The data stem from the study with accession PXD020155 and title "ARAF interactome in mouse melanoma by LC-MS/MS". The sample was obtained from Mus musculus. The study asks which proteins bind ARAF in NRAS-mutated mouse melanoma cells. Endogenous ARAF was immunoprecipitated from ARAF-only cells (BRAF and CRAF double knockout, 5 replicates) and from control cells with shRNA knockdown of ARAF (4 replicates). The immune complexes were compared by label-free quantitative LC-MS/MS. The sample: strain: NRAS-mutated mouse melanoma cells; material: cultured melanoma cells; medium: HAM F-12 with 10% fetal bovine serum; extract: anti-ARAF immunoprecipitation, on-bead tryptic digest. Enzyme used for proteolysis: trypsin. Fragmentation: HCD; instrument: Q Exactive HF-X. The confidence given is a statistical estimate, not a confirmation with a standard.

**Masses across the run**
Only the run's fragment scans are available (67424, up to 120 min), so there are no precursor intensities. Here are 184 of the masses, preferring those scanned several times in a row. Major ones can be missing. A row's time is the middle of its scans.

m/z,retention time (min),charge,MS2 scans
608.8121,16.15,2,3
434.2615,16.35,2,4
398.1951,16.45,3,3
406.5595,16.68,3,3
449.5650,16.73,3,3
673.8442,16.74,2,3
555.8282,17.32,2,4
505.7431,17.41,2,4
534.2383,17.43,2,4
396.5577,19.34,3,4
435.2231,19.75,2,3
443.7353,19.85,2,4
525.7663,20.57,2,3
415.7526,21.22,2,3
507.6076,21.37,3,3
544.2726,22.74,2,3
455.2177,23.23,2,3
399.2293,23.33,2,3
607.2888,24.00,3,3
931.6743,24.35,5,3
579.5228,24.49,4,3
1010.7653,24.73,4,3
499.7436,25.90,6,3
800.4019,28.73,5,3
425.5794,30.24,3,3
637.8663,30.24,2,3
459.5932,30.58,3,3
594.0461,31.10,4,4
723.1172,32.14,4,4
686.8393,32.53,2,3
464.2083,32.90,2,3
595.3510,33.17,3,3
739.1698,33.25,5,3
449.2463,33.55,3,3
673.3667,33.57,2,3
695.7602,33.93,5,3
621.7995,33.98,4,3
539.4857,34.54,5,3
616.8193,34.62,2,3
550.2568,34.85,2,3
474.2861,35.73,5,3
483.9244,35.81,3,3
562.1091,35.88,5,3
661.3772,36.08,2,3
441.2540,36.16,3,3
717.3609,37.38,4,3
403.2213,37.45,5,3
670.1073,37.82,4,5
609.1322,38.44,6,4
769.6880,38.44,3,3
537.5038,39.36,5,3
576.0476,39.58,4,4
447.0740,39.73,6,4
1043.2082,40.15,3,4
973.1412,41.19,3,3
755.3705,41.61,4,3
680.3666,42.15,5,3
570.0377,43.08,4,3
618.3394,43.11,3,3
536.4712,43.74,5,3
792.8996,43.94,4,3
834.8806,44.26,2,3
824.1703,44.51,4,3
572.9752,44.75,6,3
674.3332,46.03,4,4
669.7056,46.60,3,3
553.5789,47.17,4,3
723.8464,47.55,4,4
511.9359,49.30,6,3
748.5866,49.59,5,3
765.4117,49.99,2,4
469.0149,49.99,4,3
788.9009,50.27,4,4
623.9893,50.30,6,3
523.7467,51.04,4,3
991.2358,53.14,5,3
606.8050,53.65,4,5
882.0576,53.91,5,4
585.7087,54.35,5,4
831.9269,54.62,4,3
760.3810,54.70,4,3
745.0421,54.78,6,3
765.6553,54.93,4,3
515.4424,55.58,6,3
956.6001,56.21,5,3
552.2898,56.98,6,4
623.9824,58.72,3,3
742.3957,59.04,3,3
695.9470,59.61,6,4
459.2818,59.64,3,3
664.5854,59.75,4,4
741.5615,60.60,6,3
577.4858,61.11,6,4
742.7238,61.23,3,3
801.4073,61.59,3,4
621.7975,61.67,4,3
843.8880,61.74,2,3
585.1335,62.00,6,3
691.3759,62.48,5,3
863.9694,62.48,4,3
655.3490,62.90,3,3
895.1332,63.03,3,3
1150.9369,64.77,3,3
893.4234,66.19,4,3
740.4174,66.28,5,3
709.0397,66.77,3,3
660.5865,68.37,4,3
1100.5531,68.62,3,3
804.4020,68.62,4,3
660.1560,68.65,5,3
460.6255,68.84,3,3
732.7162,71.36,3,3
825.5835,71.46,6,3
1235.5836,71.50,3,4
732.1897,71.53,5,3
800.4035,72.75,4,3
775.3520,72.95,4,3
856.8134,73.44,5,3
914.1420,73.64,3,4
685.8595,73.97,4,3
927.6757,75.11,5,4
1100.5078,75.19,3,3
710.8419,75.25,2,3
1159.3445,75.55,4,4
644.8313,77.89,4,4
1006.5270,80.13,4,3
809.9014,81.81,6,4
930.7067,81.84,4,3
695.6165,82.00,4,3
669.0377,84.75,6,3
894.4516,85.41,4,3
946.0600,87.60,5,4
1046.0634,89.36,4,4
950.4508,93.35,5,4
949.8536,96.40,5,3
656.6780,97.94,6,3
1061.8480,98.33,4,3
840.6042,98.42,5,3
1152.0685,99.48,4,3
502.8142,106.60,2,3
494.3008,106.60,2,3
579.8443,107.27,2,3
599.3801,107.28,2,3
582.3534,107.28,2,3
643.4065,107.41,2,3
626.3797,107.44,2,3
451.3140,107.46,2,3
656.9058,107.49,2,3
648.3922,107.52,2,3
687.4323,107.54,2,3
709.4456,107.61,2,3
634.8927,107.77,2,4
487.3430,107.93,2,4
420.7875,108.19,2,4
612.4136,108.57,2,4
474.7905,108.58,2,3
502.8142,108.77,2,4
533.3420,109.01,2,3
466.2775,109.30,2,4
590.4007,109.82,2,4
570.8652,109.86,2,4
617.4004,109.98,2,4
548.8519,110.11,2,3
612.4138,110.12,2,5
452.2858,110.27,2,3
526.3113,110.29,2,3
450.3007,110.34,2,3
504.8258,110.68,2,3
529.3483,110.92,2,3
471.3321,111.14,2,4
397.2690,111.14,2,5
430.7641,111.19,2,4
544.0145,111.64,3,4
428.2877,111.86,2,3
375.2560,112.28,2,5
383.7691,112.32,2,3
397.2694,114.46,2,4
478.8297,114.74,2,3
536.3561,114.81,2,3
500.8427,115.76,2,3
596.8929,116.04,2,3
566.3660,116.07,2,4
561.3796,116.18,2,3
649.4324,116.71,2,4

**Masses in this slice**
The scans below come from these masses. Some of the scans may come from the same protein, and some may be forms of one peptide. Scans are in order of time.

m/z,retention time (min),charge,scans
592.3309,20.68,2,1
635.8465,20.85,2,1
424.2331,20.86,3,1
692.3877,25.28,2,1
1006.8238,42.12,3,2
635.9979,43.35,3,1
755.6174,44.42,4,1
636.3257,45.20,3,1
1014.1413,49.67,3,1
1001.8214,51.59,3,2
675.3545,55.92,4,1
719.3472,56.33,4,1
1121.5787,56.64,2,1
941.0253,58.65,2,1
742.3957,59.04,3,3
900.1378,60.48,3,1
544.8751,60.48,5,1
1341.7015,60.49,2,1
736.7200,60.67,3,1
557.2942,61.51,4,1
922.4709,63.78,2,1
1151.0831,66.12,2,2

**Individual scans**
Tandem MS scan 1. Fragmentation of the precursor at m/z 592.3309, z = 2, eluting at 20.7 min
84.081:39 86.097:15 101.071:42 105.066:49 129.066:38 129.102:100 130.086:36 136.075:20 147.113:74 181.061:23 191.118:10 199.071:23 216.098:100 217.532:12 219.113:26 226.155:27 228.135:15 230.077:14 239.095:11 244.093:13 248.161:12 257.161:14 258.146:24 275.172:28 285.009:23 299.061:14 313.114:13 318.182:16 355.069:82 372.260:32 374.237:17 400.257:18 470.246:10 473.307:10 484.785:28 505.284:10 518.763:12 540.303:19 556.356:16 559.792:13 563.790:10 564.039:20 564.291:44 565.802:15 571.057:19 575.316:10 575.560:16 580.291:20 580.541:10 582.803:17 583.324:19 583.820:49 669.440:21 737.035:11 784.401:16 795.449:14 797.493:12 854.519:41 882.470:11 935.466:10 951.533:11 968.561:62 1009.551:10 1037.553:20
Peak identities:
147.113  y1 +K
400.257  y4 +GPV
556.356  y5 +R
669.440  y6 +L
797.493  y7 +Q
854.519  y8 +G
968.561  y9 +N
484.785  y9(2+)
216.098  b2 +SQ
784.401  b7
1037.553  b10 +GPV
129.102  y1-18
130.086  y1-17
951.533  y9-17
540.303  y10-17(2+)
199.071  b2-17
313.114  b3-17
1009.551  a10
583.324  precursor-18(2+)
583.820  precursor-17(2+)
84.081  immonium K-17
86.097  immonium L/I
101.071  immonium Q
Leading candidate: SQNGQLRGPVK
P(correct): 99%
Source protein: Probable ATP-dependent RNA helicase DDX6 (Ddx6, P54823)

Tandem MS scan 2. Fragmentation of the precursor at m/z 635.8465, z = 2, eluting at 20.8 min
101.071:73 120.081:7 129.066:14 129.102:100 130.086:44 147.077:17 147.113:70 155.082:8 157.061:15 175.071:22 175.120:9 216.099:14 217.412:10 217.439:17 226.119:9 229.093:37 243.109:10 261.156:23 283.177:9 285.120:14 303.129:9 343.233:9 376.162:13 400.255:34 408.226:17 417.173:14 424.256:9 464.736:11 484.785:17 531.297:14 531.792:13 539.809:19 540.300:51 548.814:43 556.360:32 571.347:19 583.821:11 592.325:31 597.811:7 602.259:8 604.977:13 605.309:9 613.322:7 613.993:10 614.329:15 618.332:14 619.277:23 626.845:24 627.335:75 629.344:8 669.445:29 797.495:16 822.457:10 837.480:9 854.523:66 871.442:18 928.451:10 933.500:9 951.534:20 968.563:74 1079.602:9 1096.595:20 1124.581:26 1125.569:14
Relative to scan 1, this peptide measures about 87.03 Da heavier. The peaks in common include scan 1's y1, y4, y5, y6, y7, y8, y9 and y9(2+). Moved by the same mass: that scan's b2 to 303.129 (b3 here), b7 to 871.442 (b8 here), b10 to 1124.581 (b11 here).
Peak identities:
147.113  y1 +K
343.233  y3 +PV
400.255  y4 +G
556.360  y5 +R
669.445  y6 +L
797.495  y7 +Q
854.523  y8 +G
968.563  y9 +N
484.785  y9(2+)
548.814  y10(2+) +Q
592.325  y11(2+) +S
175.071  b2 +SS
303.129  b3 +Q
417.173  b4 +N
602.259  b6 +GQ
871.442  b8 +LR
928.451  b9 +G
464.736  b9(2+)
1124.581  b11 +PV
129.102  y1-18
130.086  y1-17
837.480  y8-17
951.534  y9-17
1079.602  y10-17
540.300  y10-17(2+)
583.821  y11-17(2+)
157.061  b2-18
285.120  b3-18
147.077  a2
626.845  precursor-18(2+)
627.335  precursor-17(2+)
155.082  internal GP
216.099  internal SQ
243.109  internal QN
101.071  immonium Q
Leading candidate: SSQNGQLRGPVK
P(correct): 99%
Source protein: Probable ATP-dependent RNA helicase DDX6 (Ddx6, P54823)

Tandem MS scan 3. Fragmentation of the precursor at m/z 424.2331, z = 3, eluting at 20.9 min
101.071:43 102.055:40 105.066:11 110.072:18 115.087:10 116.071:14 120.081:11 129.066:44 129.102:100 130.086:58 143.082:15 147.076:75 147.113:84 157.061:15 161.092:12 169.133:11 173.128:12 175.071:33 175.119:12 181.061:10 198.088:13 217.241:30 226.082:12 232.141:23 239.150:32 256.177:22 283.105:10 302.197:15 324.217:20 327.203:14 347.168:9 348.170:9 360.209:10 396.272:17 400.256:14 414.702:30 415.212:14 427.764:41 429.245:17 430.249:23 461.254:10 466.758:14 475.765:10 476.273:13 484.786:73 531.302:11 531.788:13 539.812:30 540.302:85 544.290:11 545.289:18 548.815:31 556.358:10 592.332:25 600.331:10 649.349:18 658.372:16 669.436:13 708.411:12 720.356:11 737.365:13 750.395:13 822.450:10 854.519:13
The same neutral mass as scan 2, at another charge and at about the same time. Shared peaks include that scan's y1, y4, y5, y6, y8, y9(2+), y10(2+) and y11(2+).
Peak identities:
147.113  y1 +K
400.256  y4 +GPV
556.358  y5 +R
669.436  y6 +L
854.519  y8 +GQ
427.764  y8(2+)
484.786  y9(2+) +N
548.815  y10(2+) +Q
592.332  y11(2+) +S
175.071  b2 +SS
129.102  y1-18
130.086  y1-17
476.273  y9-17(2+)
540.302  y10-17(2+)
157.061  b2-18
147.076  a2
101.071  immonium Q
Leading candidate: SSQNGQLRGPVK
P(correct): 99%
Source protein: Probable ATP-dependent RNA helicase DDX6 (Ddx6, P54823)

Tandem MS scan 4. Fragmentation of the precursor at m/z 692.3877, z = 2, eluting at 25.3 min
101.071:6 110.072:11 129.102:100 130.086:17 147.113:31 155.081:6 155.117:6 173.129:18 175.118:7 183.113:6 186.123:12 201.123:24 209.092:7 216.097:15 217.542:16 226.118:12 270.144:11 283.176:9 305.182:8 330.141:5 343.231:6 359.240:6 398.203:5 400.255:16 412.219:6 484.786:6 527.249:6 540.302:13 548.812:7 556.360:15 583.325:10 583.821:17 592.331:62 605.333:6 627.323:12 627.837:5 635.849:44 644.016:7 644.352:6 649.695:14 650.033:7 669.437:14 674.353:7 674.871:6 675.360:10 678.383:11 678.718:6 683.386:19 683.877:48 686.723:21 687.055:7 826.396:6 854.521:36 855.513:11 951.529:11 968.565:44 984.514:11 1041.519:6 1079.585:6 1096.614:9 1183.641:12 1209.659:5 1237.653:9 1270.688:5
Against scan 2, the neutral mass is about 113.08 Da heavier. The peaks in common include that scan's y4, y5, y6, y8, y9, y9(2+), y10(2+) and y11(2+). Shifted by that mass: that scan's b8 to 984.514 (b9 here), b11 to 1237.653 (b12 here).
Peak identities:
147.113  y1 +K
343.231  y3 +PV
400.255  y4 +G
556.360  y5 +R
669.437  y6 +L
854.521  y8 +GQ
968.565  y9 +N
484.786  y9(2+)
1096.614  y10 +Q
548.812  y10(2+)
1183.641  y11 +S
592.331  y11(2+)
1270.688  y12 +S
635.849  y12(2+)
201.123  b2 +LS
984.514  b9
1237.653  b12 +GPV
129.102  y1-18
130.086  y1-17
951.529  y9-17
1079.585  y10-17
540.302  y10-17(2+)
583.325  y11-18(2+)
583.821  y11-17(2+)
627.323  y12-17(2+)
183.113  b2-18
270.144  b3-18
398.203  b4-18
173.129  a2
683.386  precursor-18(2+)
683.877  precursor-17(2+)
155.081  internal GP
216.097  internal SQ
330.141  internal SQN
101.071  immonium Q
Leading candidate: LSSQNGQLRGPVK
P(correct): 99%
Source protein: Probable ATP-dependent RNA helicase DDX6 (Ddx6, P54823)

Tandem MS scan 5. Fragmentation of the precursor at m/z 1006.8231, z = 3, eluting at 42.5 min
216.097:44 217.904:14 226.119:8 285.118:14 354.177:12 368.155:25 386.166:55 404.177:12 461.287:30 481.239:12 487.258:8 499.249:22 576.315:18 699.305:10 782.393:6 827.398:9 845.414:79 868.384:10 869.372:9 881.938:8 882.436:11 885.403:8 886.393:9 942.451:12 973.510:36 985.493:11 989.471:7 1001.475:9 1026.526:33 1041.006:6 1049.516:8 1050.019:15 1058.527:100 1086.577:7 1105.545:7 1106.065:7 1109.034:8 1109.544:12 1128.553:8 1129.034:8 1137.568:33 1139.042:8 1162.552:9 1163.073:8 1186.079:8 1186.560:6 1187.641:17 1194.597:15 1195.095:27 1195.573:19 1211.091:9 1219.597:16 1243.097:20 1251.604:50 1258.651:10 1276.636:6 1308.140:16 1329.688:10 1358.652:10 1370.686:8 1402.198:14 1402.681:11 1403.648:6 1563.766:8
Peak identities:
461.287  y3 +WKK
576.315  y4 +D
845.414  y7 +PGD
973.510  y8 +K
487.258  y8(2+)
1086.577  y9 +I
1187.641  y10 +T
1563.766  y14
782.393  y14(2+)
881.938  y16(2+) +AQ
1058.527  y19(2+) +PQQ
1137.568  y21(2+) +GT
1194.597  y22(2+) +N
1251.604  y23(2+) +N
1308.140  y24(2+) +I
1358.652  y25(2+) +T
1402.198  y26(2+) +S
216.097  b2 +NT
404.177  b4 +ST
827.398  y7-18
1001.475  y18-17(2+)
1026.526  y19-64(2+)
1049.516  y19-18(2+)
1050.019  y19-17(2+)
1128.553  y21-18(2+)
1129.034  y21-17(2+)
1186.079  y22-17(2+)
1219.597  y23-64(2+)
1243.097  y23-17(2+)
285.118  b3-18
386.166  b4-18
499.249  b5-18
885.403  b9-18
886.393  b9-17
985.493  precursor-64(3+)
226.119  internal PQ
354.177  internal PQQ
699.305  internal PGDDWK
882.436  y16(2+) 13C
1195.095  y22(2+) 13C
Leading candidate: NTSTINNGTPQQAQSM(+15.99)AATIKPGDDWKK
P(correct): 99%
Source protein: Probable ATP-dependent RNA helicase DDX6 (Ddx6, P54823)

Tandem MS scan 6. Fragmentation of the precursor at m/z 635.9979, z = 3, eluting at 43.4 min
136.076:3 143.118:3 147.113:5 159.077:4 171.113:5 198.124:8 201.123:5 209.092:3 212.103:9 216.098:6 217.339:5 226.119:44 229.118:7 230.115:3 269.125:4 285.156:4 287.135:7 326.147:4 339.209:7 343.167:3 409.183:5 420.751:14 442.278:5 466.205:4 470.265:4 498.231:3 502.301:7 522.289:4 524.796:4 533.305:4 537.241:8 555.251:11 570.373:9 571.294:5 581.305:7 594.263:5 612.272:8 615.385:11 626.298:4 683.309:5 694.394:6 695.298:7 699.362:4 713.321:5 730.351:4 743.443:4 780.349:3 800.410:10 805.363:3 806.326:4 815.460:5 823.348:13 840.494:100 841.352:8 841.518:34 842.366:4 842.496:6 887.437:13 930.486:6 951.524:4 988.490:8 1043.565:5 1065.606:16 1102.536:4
Peak identities:
147.113  y1 +K
502.301  y4 +NQL
615.385  y5 +L
743.443  y6 +Q
840.494  y7 +P
420.751  y7(2+)
1065.606  y9 +PQ
533.305  y9(2+)
159.077  b2 +AS
230.115  b3 +A
287.135  b4 +G
498.231  b7 +PGG
555.251  b8 +G
612.272  b9 +G
713.321  b10 +T
951.524  y8-17
524.796  y9-17(2+)
212.103  b3-18
269.125  b4-18
537.241  b8-18
594.263  b9-18
198.124  internal QP-28
216.098  internal SAG
226.119  internal QP
326.147  internal PGGGG
581.305  internal PQLNQ
Leading candidate: ASAGPGGGGTQPQPQLNQLK
P(correct): 99%
Source protein: Probable ATP-dependent RNA helicase DDX6 (Ddx6, P54823)

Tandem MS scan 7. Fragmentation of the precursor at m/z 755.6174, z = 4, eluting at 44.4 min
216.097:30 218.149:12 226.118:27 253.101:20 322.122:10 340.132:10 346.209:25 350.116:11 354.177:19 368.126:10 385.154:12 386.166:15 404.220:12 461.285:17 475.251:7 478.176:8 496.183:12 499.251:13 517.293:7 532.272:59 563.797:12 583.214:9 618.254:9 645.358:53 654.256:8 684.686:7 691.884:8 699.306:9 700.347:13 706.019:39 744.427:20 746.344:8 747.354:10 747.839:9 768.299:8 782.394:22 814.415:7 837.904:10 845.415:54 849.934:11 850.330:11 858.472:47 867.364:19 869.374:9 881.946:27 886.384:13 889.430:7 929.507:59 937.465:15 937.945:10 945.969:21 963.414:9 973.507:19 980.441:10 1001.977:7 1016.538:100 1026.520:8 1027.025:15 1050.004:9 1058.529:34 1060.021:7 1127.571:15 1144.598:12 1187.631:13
Against scan 5, the neutral mass is about 0.99 Da heavier. Shared peaks include scan 5's b2, y3, y7, y8, y10, y14(2+), y16(2+) and y19(2+).
Peak identities:
461.285  y3 +WKK
845.415  y7
973.507  y8 +K
1187.631  y10 +TI
782.394  y14(2+)
881.946  y16(2+) +AQ
945.969  y17(2+) +Q
1058.529  y19(2+) +PQ
706.019  y19(3+)
216.097  b2 +NT
837.904  y15-17(2+)
937.465  y17-17(2+)
1026.520  y19-64(2+)
1050.004  y19-17(2+)
386.166  b4-18
499.251  b5-18
886.384  b9-18
354.177  internal PQQ
699.306  internal PGDDWK
1027.025  y19-64(2+) 13C
Leading candidate: NTSTINN(+0.98)GTPQQAQSM(+15.99)AATIKPGDDWKK
P(correct): 75%
Alternatives: NTSTIN(+0.98)NGTPQQAQSM(+15.99)AATIKPGDDWKK, 10%
Source protein: Probable ATP-dependent RNA helicase DDX6 (Ddx6, P54823)

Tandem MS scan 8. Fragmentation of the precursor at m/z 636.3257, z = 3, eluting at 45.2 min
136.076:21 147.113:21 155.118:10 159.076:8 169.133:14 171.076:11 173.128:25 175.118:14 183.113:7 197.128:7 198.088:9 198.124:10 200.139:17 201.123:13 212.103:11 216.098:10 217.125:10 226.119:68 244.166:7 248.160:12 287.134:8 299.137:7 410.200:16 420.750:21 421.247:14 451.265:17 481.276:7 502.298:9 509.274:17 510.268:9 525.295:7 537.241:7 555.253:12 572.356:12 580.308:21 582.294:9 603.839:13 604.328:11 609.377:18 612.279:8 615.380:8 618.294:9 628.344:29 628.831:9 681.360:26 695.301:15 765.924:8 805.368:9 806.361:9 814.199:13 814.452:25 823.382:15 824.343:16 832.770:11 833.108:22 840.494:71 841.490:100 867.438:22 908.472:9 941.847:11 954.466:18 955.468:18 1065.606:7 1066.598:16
Peak identities:
147.113  y1 +K
502.298  y4 +NQL
615.380  y5 +L
840.494  y7 +PQ
420.750  y7(2+)
1065.606  y9 +PQ
159.076  b2 +AS
287.134  b4 +AG
555.253  b8
612.279  b9 +G
212.103  b3-18
537.241  b8-18
198.088  internal SAG-18
216.098  internal SAG
226.119  internal AGP
Leading candidate: ASAGPGGGGTQ(+0.98)PQPQLNQLK
P(correct): 45%
Alternatives: ASAGPGGGGTQPQ(+0.98)PQLNQLK, 40%
Source protein: Probable ATP-dependent RNA helicase DDX6 (Ddx6, P54823)

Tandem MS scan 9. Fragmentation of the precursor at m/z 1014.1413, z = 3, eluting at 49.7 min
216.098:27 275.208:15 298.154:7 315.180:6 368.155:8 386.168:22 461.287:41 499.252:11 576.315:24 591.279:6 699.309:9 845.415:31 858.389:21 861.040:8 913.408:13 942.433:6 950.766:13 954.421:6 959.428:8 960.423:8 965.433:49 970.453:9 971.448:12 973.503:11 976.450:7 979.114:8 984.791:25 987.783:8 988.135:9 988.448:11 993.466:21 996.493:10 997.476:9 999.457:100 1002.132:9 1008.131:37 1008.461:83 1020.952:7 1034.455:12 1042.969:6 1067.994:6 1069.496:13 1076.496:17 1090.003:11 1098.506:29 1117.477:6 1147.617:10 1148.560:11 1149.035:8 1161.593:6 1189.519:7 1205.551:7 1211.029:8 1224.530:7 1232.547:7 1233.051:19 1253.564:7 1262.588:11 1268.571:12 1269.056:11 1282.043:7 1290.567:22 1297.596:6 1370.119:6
Peak identities: nothing assigned
Leading candidate: unidentified

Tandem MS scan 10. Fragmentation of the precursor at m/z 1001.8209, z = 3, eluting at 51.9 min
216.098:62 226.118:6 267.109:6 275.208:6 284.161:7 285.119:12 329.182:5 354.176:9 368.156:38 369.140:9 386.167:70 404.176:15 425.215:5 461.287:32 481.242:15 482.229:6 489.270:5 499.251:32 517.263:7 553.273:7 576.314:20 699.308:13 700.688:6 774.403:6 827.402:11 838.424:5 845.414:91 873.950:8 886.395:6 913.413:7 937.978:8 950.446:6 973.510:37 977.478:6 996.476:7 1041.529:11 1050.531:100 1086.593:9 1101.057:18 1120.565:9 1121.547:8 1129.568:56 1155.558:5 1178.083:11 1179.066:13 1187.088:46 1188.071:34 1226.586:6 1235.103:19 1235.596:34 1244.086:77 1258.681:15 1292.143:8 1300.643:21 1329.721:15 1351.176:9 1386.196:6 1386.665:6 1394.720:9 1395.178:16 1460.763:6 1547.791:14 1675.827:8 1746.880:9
Against scan 5, the neutral mass is about 15.01 Da lighter. The peaks in common include that scan's b2, b4, y3, y4, y7, y8 and y9. Moved by the same mass, divided by the ion's charge: scan 5's y22(2+) to 1187.088, y23(2+) to 1244.086, y24(2+) to 1300.643, y25(2+) to 1351.176.
Peak identities:
275.208  y2 +KK
461.287  y3 +W
576.314  y4 +D
845.414  y7 +PGD
973.510  y8 +K
1086.593  y9 +I
1258.681  y11 +AT
1329.721  y12 +A
1460.763  y13 +M
1547.791  y14 +S
774.403  y14(2+)
1675.827  y15 +Q
838.424  y15(2+)
1746.880  y16 +A
873.950  y16(2+)
937.978  y17(2+) +Q
1050.531  y19(2+) +PQ
1101.057  y20(2+) +T
1129.568  y21(2+) +G
1187.088  y22(2+) +N(+0.98)
1244.086  y23(2+) +N
1300.643  y24(2+) +I
1351.176  y25(2+) +T
216.098  b2 +NT
404.176  b4 +ST
517.263  b5 +I
827.402  y7-18
1041.529  y19-18(2+)
1120.565  y21-18(2+)
1178.083  y22-18(2+)
1235.103  y23-18(2+)
1235.596  y23-17(2+)
1292.143  y24-17(2+)
285.119  b3-18
386.167  b4-18
499.251  b5-18
886.395  b9-18
489.270  a5
226.118  internal PQ
329.182  internal TIN
354.176  internal PQQ
425.215  internal PQQA
553.273  internal PQQAQ
699.308  internal PGDDWK
Leading candidate: NTSTINN(+0.98)GTPQQAQSMAATIKPGDDWKK
P(correct): 98%
Source protein: Probable ATP-dependent RNA helicase DDX6 (Ddx6, P54823)

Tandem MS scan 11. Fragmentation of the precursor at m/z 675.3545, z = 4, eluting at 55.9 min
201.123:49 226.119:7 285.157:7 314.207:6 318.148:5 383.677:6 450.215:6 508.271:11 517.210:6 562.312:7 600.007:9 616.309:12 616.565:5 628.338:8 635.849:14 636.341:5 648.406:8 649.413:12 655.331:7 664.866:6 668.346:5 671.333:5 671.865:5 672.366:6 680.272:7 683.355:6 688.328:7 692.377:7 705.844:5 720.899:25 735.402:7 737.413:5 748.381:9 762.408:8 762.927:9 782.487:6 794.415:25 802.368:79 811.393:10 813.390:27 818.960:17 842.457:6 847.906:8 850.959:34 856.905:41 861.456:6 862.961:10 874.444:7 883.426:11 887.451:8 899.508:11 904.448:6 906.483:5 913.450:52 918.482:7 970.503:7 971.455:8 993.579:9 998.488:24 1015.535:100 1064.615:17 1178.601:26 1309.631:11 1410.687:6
Peak identities:
635.849  y12(2+)
720.899  y14(2+) +GL
794.415  y15(2+) +M(+15.99)
850.959  y16(2+) +I
688.328  b6
802.368  b7 +N
450.215  b8(2+) +P
998.488  b9 +V
1178.601  b22(2+)
818.960  y16-64(2+)
842.457  y16-17(2+)
1410.687  b13-18
856.905  b16-18(2+)
318.148  internal IM(+15.99)G
Leading candidate: (+42.01)-STARTENPVIM(+15.99)GLSSQNGQLRGPVK
P(correct): 90%
Source protein: Probable ATP-dependent RNA helicase DDX6 (Ddx6, P54823)

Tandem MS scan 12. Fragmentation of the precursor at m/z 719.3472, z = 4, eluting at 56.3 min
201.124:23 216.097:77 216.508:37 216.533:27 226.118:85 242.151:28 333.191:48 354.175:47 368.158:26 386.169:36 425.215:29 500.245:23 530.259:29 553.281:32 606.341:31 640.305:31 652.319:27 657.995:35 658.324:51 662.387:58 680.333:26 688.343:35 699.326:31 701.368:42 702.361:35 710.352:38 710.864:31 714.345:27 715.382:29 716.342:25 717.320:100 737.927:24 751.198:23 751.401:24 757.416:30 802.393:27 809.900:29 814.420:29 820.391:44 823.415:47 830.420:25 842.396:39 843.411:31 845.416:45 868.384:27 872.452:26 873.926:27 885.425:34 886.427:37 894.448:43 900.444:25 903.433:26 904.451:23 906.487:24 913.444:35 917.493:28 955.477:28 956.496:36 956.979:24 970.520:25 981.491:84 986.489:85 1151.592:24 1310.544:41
Relative to scan 5, this peptide measures about 144.09 Da lighter. Shared peaks include scan 5's b2. Moved by the same mass, divided by the ion's charge: that scan's y14(2+) to 710.352 (y13(2+) here), y16(2+) to 809.900 (y15(2+) here), y19(2+) to 986.489 (y18(2+) here).
Peak identities:
333.191  y2 +WK
717.320  y6
845.416  y7 +K
710.352  y13(2+)
809.900  y15(2+) +AQ
873.926  y16(2+) +Q
986.489  y18(2+) +PQ
657.995  y18(3+)
216.097  b2 +NT
903.433  b9
658.324  y12-17(2+)
386.169  b4-18
354.175  internal PQQ
425.215  internal PQQA
640.305  internal PQQAQS
Leading candidate: NTSTINNGTPQQAQSMAATIKPGDDWK
P(correct): 90%
Source protein: Probable ATP-dependent RNA helicase DDX6 (Ddx6, P54823)

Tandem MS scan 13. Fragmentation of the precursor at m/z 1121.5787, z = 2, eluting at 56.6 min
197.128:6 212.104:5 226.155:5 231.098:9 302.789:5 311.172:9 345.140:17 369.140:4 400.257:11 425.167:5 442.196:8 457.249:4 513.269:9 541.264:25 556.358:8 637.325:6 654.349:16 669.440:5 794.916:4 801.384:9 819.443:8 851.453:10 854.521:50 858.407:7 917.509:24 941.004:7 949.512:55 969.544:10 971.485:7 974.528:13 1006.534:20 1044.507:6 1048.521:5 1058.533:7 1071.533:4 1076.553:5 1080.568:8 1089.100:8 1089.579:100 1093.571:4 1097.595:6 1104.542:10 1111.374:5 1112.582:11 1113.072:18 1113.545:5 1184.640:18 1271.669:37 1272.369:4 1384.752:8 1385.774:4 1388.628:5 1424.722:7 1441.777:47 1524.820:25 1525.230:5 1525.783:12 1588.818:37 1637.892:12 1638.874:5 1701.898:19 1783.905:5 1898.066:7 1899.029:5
Relative to scan 4, this peptide measures about 858.38 Da heavier. The peaks in common include that scan's y4, y5, y6 and y8.
Peak identities:
400.257  y4
556.358  y5 +R
669.440  y6 +L
854.521  y8 +GQ
969.544  y9 +N(+0.98)
1097.595  y10 +Q
1184.640  y11 +S
1271.669  y12 +S
1384.752  y13 +L
1441.777  y14 +G
1588.818  y15 +M(+15.99)
794.916  y15(2+)
1701.898  y16 +I
851.453  y16(2+)
949.512  y18(2+) +PV
1006.534  y19(2+) +N
231.098  b2 +TE
345.140  b3 +N
442.196  b4 +P
541.264  b5 +V
654.349  b6 +I
801.384  b7 +M(+15.99)
858.407  b8 +G
971.485  b9 +L
1058.533  b10 +S
1388.628  b13 +SQN(+0.98)
1048.521  b20(2+)
1080.568  y10-17
1524.820  y15-64
1637.892  y16-64
917.509  y18-64(2+)
941.004  y18-17(2+)
425.167  b4-17
637.325  b6-17
513.269  a5
1089.579  precursor-64(2+)
1112.582  precursor-18(2+)
1113.072  precursor-17(2+)
197.128  internal PV
212.104  internal NP
311.172  internal NPV
457.249  internal PVIM(+15.99)
Leading candidate: TENPVIM(+15.99)GLSSQN(+0.98)GQLRGPVK
P(correct): 99%
Source protein: Probable ATP-dependent RNA helicase DDX6 (Ddx6, P54823)

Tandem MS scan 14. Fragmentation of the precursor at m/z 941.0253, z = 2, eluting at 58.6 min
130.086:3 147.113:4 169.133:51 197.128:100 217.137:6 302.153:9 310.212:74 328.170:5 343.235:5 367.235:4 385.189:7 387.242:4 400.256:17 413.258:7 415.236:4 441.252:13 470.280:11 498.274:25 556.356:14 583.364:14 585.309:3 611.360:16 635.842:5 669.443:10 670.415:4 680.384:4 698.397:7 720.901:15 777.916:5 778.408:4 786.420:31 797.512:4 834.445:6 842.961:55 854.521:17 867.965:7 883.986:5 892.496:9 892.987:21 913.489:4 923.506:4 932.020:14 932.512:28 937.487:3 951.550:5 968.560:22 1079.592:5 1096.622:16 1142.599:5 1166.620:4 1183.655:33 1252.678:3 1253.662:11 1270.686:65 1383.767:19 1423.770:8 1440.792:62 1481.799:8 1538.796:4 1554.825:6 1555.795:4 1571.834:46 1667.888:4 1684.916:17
Relative to scan 4, the neutral mass is about 497.28 Da heavier. Shared peaks include that scan's y5, y6, y8, y9, y10, y11, y12 and y12(2+). Moved by the same mass: that scan's b2 to 698.397 (b7 here), b9 to 1481.799 (b14 here).
Peak identities:
147.113  y1 +K
343.235  y3 +PV
400.256  y4 +G
556.356  y5 +R
669.443  y6 +L
854.521  y8 +GQ
968.560  y9 +N
1096.622  y10 +Q
1183.655  y11 +S
1270.686  y12 +S
635.842  y12(2+)
1383.767  y13 +L
1440.792  y14 +G
720.901  y14(2+)
1571.834  y15 +M
786.420  y15(2+)
1684.916  y16 +I
842.961  y16(2+)
892.496  y17(2+) +V
197.128  b2 +PV
310.212  b3 +I
441.252  b4 +M
498.274  b5 +G
611.360  b6 +L
698.397  b7 +S
913.489  b9 +SQ
1481.799  b14
867.965  b17(2+) +GPV
130.086  y1-17
1079.592  y10-17
1166.620  y11-17
1252.678  y12-18
1253.662  y12-17
1423.770  y14-17
1667.888  y16-17
834.445  y16-17(2+)
883.986  y17-17(2+)
680.384  b7-18
169.133  a2
413.258  a4
470.280  a5
583.364  a6
932.020  precursor-18(2+)
932.512  precursor-17(2+)
302.153  internal IMG
415.236  internal IMGL
Leading candidate: PVIMGLSSQNGQLRGPVK
P(correct): 99%
Source protein: Probable ATP-dependent RNA helicase DDX6 (Ddx6, P54823)

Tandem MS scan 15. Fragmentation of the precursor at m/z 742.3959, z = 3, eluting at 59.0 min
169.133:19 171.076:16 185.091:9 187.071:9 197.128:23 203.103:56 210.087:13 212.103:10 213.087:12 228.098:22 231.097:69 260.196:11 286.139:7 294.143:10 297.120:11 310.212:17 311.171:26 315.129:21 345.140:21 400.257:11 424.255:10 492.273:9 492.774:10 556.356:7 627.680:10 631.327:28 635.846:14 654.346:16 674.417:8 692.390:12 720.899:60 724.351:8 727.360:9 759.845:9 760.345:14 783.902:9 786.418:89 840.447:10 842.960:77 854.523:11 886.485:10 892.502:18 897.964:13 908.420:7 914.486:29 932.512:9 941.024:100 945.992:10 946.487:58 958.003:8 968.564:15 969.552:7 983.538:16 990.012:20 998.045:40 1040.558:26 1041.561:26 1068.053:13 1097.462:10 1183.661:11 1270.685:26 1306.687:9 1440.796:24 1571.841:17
Against scan 14, the neutral mass is about 344.13 Da heavier. Recurring here: that scan's y12, y12(2+), y14, y14(2+), y15, y15(2+), y16(2+) and y17(2+). Moved by the same mass: scan 14's b3 to 654.346 (b6 here).
Peak identities:
400.257  y4
556.356  y5 +R
854.523  y8 +GQL
968.564  y9 +N
1183.661  y11 +SQ
1270.685  y12 +S
635.846  y12(2+)
692.390  y13(2+) +L
1440.796  y14 +G
720.899  y14(2+)
1571.841  y15 +M
786.418  y15(2+)
842.960  y16(2+) +I
892.502  y17(2+) +V
941.024  y18(2+) +P
998.045  y19(2+) +N
231.097  b2 +TE
345.140  b3 +N
654.346  b6 +PVI
932.512  y18-17(2+)
213.087  b2-18
203.103  a2
169.133  internal PV-28
197.128  internal PV
212.103  internal NP
310.212  internal PVI
311.171  internal NPV
424.255  internal NPVI
Leading candidate: TENPVIMGLSSQNGQLRGPVK
P(correct): 99%
Source protein: Probable ATP-dependent RNA helicase DDX6 (Ddx6, P54823)

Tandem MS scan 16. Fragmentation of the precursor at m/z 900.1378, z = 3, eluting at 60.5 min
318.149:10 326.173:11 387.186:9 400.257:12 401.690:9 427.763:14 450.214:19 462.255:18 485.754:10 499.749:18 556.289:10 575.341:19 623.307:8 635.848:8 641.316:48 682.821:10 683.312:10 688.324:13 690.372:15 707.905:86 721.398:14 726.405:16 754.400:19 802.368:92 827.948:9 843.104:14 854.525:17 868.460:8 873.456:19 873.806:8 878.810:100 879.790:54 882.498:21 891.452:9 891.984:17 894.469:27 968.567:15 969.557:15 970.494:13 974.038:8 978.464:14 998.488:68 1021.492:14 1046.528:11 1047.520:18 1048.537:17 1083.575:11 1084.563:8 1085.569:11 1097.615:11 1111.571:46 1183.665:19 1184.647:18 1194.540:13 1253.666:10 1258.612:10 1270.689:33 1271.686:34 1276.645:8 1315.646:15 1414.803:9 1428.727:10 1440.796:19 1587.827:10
The same neutral mass as scan 11, in a different charge state, but 5 min later. Recurring here: scan 11's b6, b7, b8(2+), b9 and y12(2+).
Peak identities:
400.257  y4
854.525  y8
427.763  y8(2+)
968.567  y9 +N
1183.665  y11 +SQ
1270.689  y12 +S
635.848  y12(2+)
1440.796  y14 +GL
1587.827  y15 +M(+15.99)
688.324  b6
802.368  b7 +N
401.690  b7(2+)
450.214  b8(2+) +P
998.488  b9 +V
499.749  b9(2+)
1111.571  b10 +I
556.289  b10(2+)
1258.612  b11 +M(+15.99)
1315.646  b12 +G
1428.727  b13 +L
1276.645  b24(2+)
1253.666  y12-17
891.984  y17-17(2+)
970.494  a9
1083.575  a10
878.810  precursor-64(3+)
894.469  precursor-17(3+)
318.149  internal IM(+15.99)G
1271.686  y12 13C
Leading candidate: (+42.01)-STARTENPVIM(+15.99)GLSSQNGQLRGPVK
P(correct): 99%
Source protein: Probable ATP-dependent RNA helicase DDX6 (Ddx6, P54823)

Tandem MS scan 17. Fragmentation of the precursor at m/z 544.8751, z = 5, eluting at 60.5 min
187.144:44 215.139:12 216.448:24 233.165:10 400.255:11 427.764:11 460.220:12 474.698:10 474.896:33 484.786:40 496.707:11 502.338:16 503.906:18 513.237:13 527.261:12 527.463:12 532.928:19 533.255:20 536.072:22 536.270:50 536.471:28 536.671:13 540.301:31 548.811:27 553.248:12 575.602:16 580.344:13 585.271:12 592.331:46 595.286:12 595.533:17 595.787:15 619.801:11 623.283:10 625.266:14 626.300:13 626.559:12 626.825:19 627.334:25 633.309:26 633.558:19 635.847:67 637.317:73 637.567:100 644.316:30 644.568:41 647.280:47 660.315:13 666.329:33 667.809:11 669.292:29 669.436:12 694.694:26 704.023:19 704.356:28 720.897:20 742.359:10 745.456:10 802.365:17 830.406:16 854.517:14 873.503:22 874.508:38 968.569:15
Relative to scan 15, this peptide measures about 495.17 Da heavier. The peaks in common include scan 15's y4, y8, y9, y12(2+) and y14(2+).
Peak identities:
400.255  y4
669.436  y6 +LR
854.517  y8 +GQ
427.764  y8(2+)
968.569  y9 +N
484.786  y9(2+)
548.811  y10(2+) +Q
592.331  y11(2+) +S
635.847  y12(2+) +S
720.897  y14(2+) +GL
669.292  b12(2+)
540.301  y10-17(2+)
627.334  y12-17(2+)
742.359  b7-98
Leading candidate: S(+79.97)TARTENPVIMGLSSQNGQLRGPVK
P(correct): 60%
Alternatives: START(+79.97)ENPVIMGLSSQNGQLRGPVK, 10%; ST(+79.97)ARTENPVIMGLSSQNGQLRGPVK, 10%
Source protein: Probable ATP-dependent RNA helicase DDX6 (Ddx6, P54823)

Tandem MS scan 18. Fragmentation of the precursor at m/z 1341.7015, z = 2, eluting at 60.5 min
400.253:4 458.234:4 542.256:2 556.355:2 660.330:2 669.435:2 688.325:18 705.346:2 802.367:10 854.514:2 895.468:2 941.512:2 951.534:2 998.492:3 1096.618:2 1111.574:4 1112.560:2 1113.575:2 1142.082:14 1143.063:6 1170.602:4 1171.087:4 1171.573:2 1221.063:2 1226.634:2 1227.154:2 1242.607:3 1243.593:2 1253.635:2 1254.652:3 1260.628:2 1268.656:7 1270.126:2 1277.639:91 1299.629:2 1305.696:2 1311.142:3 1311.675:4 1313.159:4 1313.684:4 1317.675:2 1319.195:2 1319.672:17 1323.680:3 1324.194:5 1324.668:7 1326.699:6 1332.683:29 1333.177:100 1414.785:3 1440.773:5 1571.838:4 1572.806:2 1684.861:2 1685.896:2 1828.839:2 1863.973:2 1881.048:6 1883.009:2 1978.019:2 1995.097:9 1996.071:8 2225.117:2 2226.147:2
Against scan 11, this peptide measures about 16.00 Da lighter. Recurring here: that scan's b6, b7 and b9. Shifted by that mass, divided by the ion's charge: scan 11's b22(2+) to 1170.602.
Peak identities:
400.253  y4
556.355  y5 +R
669.435  y6 +L
854.514  y8 +GQ
1096.618  y10 +QN
1440.773  y14
1571.838  y15 +M
1881.048  y18 +PVI
1995.097  y19 +N
458.234  b4
688.325  b6 +TE
802.367  b7 +N
998.492  b9 +PV
1111.574  b10 +I
1242.607  b11 +M
1299.629  b12 +G
1142.082  b21(2+)
1170.602  b22(2+) +G
1268.656  b24(2+) +PV
951.534  y9-17
1253.635  y12-17
1978.019  y19-17
542.256  b5-17
660.330  a6
1332.683  precursor-18(2+)
1333.177  precursor-17(2+)
Leading candidate: (+42.01)-STARTENPVIMGLSSQNGQLRGPVK
P(correct): 99%
Source protein: Probable ATP-dependent RNA helicase DDX6 (Ddx6, P54823)

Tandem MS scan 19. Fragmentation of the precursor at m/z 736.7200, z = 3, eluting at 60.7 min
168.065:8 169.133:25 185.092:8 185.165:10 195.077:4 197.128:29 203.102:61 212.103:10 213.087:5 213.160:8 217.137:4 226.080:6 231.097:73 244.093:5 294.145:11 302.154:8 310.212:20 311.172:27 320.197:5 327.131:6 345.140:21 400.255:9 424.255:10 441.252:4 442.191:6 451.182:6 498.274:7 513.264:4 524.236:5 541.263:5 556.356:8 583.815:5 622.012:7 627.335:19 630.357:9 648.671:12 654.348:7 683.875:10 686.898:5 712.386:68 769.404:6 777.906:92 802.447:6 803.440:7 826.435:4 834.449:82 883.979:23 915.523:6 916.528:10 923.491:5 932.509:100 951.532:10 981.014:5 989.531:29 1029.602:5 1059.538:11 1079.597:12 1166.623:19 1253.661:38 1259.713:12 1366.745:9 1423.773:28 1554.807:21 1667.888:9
Peak identities:
400.255  y4
556.356  y5 +R
951.532  y9
1079.597  y10 +Q
1166.623  y11 +S
583.815  y11(2+)
1253.661  y12 +S
627.335  y12(2+)
1366.745  y13 +L
683.875  y13(2+)
1423.773  y14 +G
712.386  y14(2+)
1554.807  y15 +M
777.906  y15(2+)
1667.888  y16 +I
834.449  y16(2+)
883.979  y17(2+) +V
932.509  y18(2+) +P
622.012  y18(3+)
989.531  y19(2+) +N
231.097  b2 +TE
345.140  b3 +N
442.191  b4 +P
541.263  b5 +V
654.348  b6 +I
981.014  y19-17(2+)
213.087  b2-18
327.131  b3-18
524.236  b5-17
203.102  a2
513.264  a5
169.133  internal PV-28
185.165  internal VI-28
197.128  internal PV
212.103  internal NP
213.160  internal VI
226.080  internal QN(-17.03)
244.093  internal EN
302.154  internal IMG
310.212  internal PVI
311.172  internal NPV
424.255  internal NPVI
441.252  internal PVIM
498.274  internal PVIMG
Leading candidate: TENPVIMGLSSQN(-17.03)GQLRGPVK
P(correct): 50%
Alternatives: TENPVIMGLSSQNGQ(-17.03)LRGPVK, 15%; TENPVIMGLSSQ(-17.03)NGQLRGPVK, 10%
Source protein: Probable ATP-dependent RNA helicase DDX6 (Ddx6, P54823), if the peptide is right

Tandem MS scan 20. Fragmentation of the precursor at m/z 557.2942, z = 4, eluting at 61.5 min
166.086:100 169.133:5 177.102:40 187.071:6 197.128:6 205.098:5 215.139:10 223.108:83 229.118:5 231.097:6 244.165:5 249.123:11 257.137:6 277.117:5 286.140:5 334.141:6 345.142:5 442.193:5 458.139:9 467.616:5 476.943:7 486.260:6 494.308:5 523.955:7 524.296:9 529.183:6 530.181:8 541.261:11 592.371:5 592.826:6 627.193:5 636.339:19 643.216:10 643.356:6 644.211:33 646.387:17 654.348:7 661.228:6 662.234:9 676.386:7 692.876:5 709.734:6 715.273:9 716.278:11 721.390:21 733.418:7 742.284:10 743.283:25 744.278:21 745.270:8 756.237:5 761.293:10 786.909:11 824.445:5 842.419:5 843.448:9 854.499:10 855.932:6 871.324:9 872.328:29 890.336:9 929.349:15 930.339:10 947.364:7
Relative to scan 15, the neutral mass is about 0.98 Da heavier. Recurring here: that scan's b2, b3 and b6. Shifted by that mass, divided by the ion's charge: scan 15's y12(2+) to 636.339, y13(2+) to 692.876, y14(2+) to 721.390, y15(2+) to 786.909, y16(2+) to 843.448.
Peak identities:
592.826  y11(2+)
636.339  y12(2+) +S
692.876  y13(2+) +L
721.390  y14(2+) +G
786.909  y15(2+) +M
843.448  y16(2+) +I
231.097  b2 +TE
345.142  b3 +N
442.193  b4 +P
541.261  b5 +V
654.348  b6 +I
842.419  b8 +MG
Leading candidate: TENPVIMGLSSQN(+0.98)GQLRGPVK
P(correct): 65%
Alternatives: TENPVIMGLSSQ(+0.98)NGQLRGPVK, 5%; TENPVIMGLSSQNGQ(+0.98)LRGPVK, 5%
Source protein: Probable ATP-dependent RNA helicase DDX6 (Ddx6, P54823), if the peptide is right

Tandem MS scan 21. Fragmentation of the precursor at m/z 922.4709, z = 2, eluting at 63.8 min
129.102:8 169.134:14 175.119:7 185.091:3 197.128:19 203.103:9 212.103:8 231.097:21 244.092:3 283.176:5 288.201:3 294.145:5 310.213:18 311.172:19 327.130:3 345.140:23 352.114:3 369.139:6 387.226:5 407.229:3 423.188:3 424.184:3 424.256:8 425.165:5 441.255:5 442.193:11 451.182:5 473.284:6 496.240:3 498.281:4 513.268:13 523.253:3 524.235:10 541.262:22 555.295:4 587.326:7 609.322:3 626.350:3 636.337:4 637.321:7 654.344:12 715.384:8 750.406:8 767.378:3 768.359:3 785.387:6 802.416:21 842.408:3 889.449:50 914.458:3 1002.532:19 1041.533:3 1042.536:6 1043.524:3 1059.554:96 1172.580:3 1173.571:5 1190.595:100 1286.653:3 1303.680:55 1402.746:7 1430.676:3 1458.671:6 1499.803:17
Compared with scan 15, this peptide measures about 381.24 Da lighter. Recurring here: that scan's b2, b3 and b6. Moved by the same mass: that scan's y5 to 175.119 (y1 here), y8 to 473.284 (y4 here), y9 to 587.326 (y5 here), y11 to 802.416 (y7 here), y12 to 889.449 (y8 here).
Peak identities:
175.119  y1 +R
288.201  y2 +L
473.284  y4 +GQ
587.326  y5 +N
715.384  y6 +Q
802.416  y7 +S
889.449  y8 +S
1002.532  y9 +L
1059.554  y10 +G
1190.595  y11 +M
1303.680  y12 +I
1402.746  y13 +V
1499.803  y14 +P
750.406  y14(2+)
231.097  b2 +TE
345.140  b3 +N
442.193  b4 +P
541.262  b5 +V
654.344  b6 +I
785.387  b7 +M
842.408  b8 +G
1172.580  y11-18
1173.571  y11-17
1286.653  y12-17
327.130  b3-18
424.184  b4-18
425.165  b4-17
523.253  b5-18
524.235  b5-17
636.337  b6-18
637.321  b6-17
767.378  b7-18
768.359  b7-17
203.103  a2
513.268  a5
626.350  a6
169.134  internal PV-28
197.128  internal PV
212.103  internal NP
244.092  internal EN
310.213  internal PVI
311.172  internal NPV
424.256  internal NPVI
441.255  internal PVIM
Leading candidate: TENPVIMGLSSQNGQLR
P(correct): 99%
Source protein: Probable ATP-dependent RNA helicase DDX6 (Ddx6, P54823)

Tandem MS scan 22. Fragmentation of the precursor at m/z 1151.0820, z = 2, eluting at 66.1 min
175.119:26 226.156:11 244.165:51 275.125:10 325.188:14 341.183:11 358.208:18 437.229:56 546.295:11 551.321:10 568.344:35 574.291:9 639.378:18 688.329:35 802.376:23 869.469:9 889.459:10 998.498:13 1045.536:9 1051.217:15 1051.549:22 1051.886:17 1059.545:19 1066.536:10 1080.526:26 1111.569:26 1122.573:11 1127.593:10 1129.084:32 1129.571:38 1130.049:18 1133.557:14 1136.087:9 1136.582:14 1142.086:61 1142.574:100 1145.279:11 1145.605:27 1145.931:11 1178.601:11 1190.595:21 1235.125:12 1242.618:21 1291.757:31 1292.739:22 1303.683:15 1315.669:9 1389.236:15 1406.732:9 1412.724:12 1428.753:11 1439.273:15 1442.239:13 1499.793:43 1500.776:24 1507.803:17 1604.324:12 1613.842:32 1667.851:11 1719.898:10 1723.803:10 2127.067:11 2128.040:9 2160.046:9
Compared with scan 18, the neutral mass is about 381.24 Da lighter. Shared peaks include that scan's b6, b7, b9, b10 and b11. Shifted by that mass: that scan's y5 to 175.119 (y1 here), y14 to 1059.545 (y10 here), y15 to 1190.595 (y11 here), y18 to 1499.793 (y14 here), y19 to 1613.842 (y15 here).
Peak identities:
175.119  y1 +R
889.459  y8
1059.545  y10 +GL
1190.595  y11 +M
1303.683  y12 +I
1499.793  y14 +PV
1613.842  y15 +N
688.329  b6
802.376  b7 +N
998.498  b9 +PV
1111.569  b10 +I
1242.618  b11 +M
1412.724  b13 +GL
2127.067  b20
1142.086  precursor-18(2+)
1142.574  precursor-17(2+)
Leading candidate: (+42.01)-STARTENPVIMGLSSQNGQLR
P(correct): 90%
Source protein: Probable ATP-dependent RNA helicase DDX6 (Ddx6, P54823)
Further peaks fit a co-eluting peptide: IWHHTFYNELRVAPEEHPVLLTEAPLNPK [z=3] - y2 244.165, y3 358.208, b3 437.229, y5 568.344, b4 574.291, b13 1667.851, b17 2160.046

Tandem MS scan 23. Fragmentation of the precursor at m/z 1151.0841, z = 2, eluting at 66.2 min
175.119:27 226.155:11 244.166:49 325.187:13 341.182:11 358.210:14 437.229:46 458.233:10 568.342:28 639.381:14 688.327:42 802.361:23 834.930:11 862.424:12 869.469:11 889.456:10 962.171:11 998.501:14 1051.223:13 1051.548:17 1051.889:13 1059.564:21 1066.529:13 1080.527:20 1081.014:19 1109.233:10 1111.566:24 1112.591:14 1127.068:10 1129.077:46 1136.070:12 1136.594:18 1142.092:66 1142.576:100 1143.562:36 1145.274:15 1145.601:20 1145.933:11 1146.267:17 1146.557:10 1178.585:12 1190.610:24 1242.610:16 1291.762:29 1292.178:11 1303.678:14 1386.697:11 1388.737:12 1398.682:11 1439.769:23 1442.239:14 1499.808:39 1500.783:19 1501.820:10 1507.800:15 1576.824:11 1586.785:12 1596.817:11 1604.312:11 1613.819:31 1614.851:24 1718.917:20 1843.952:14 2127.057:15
Same precursor as scan 22 and at about the same time. The peaks in common include that scan's b20, y1, y8, y10, y11, y12, y14 and y15.
Peak identities:
175.119  y1 +R
889.456  y8
1059.564  y10 +GL
1190.610  y11 +M
1303.678  y12 +I
1499.808  y14 +PV
1613.819  y15 +N
1843.952  y17 +TE
458.233  b4
688.327  b6 +TE
802.361  b7 +N
998.501  b9 +PV
1111.566  b10 +I
1242.610  b11 +M
1586.785  b15
2127.057  b20
1596.817  y15-17
1142.092  precursor-18(2+)
1142.576  precursor-17(2+)
Leading candidate: (+42.01)-STARTENPVIMGLSSQNGQLR
P(correct): 90%
Source protein: Probable ATP-dependent RNA helicase DDX6 (Ddx6, P54823)

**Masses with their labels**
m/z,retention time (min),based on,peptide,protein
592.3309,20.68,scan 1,SQNGQLRGPVK,Ddx6
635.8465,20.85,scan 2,SSQNGQLRGPVK,Ddx6
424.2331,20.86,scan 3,SSQNGQLRGPVK,Ddx6
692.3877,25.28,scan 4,LSSQNGQLRGPVK,Ddx6
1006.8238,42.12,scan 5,NTSTINNGTPQQAQSM(+15.99)AATIKPGDDWKK,Ddx6
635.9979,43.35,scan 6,ASAGPGGGGTQPQPQLNQLK,Ddx6
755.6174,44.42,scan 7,NTSTINN(+0.98)GTPQQAQSM(+15.99)AATIKPGDDWKK (site uncertain),Ddx6
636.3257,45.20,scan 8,ASAGPGGGGTQ(+0.98)PQPQLNQLK (site uncertain),Ddx6
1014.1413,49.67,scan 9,unknown,-
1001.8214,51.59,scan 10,NTSTINN(+0.98)GTPQQAQSMAATIKPGDDWKK,Ddx6
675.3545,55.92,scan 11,(+42.01)-STARTENPVIM(+15.99)GLSSQNGQLRGPVK,Ddx6
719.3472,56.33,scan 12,NTSTINNGTPQQAQSMAATIKPGDDWK,Ddx6
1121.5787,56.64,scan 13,TENPVIM(+15.99)GLSSQN(+0.98)GQLRGPVK,Ddx6
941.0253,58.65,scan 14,PVIMGLSSQNGQLRGPVK,Ddx6
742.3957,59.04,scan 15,TENPVIMGLSSQNGQLRGPVK,Ddx6
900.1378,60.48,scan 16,(+42.01)-STARTENPVIM(+15.99)GLSSQNGQLRGPVK,Ddx6
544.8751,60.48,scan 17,S(+79.97)TARTENPVIMGLSSQNGQLRGPVK (site uncertain),Ddx6
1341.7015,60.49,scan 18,(+42.01)-STARTENPVIMGLSSQNGQLRGPVK,Ddx6
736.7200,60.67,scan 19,TENPVIMGLSSQN(-17.03)GQLRGPVK (only a guess),"Ddx6, if the peptide is right"
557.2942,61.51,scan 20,TENPVIMGLSSQN(+0.98)GQLRGPVK (uncertain),"Ddx6, if the peptide is right"
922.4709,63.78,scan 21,TENPVIMGLSSQNGQLR,Ddx6
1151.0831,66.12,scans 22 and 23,(+42.01)-STARTENPVIMGLSSQNGQLR,Ddx6

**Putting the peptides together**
- Scans 1, 2, 3, 4, 5, 6, 7, 8, 10, 11, 12, 13, 14, 15, 16, 17, 18, 21, 22 and 23: 11 peptides of Probable ATP-dependent RNA helicase DDX6 (Ddx6, P54823). These scans cover residues 2-74 of its 483 residues. Scans 19 and 20 may belong here too.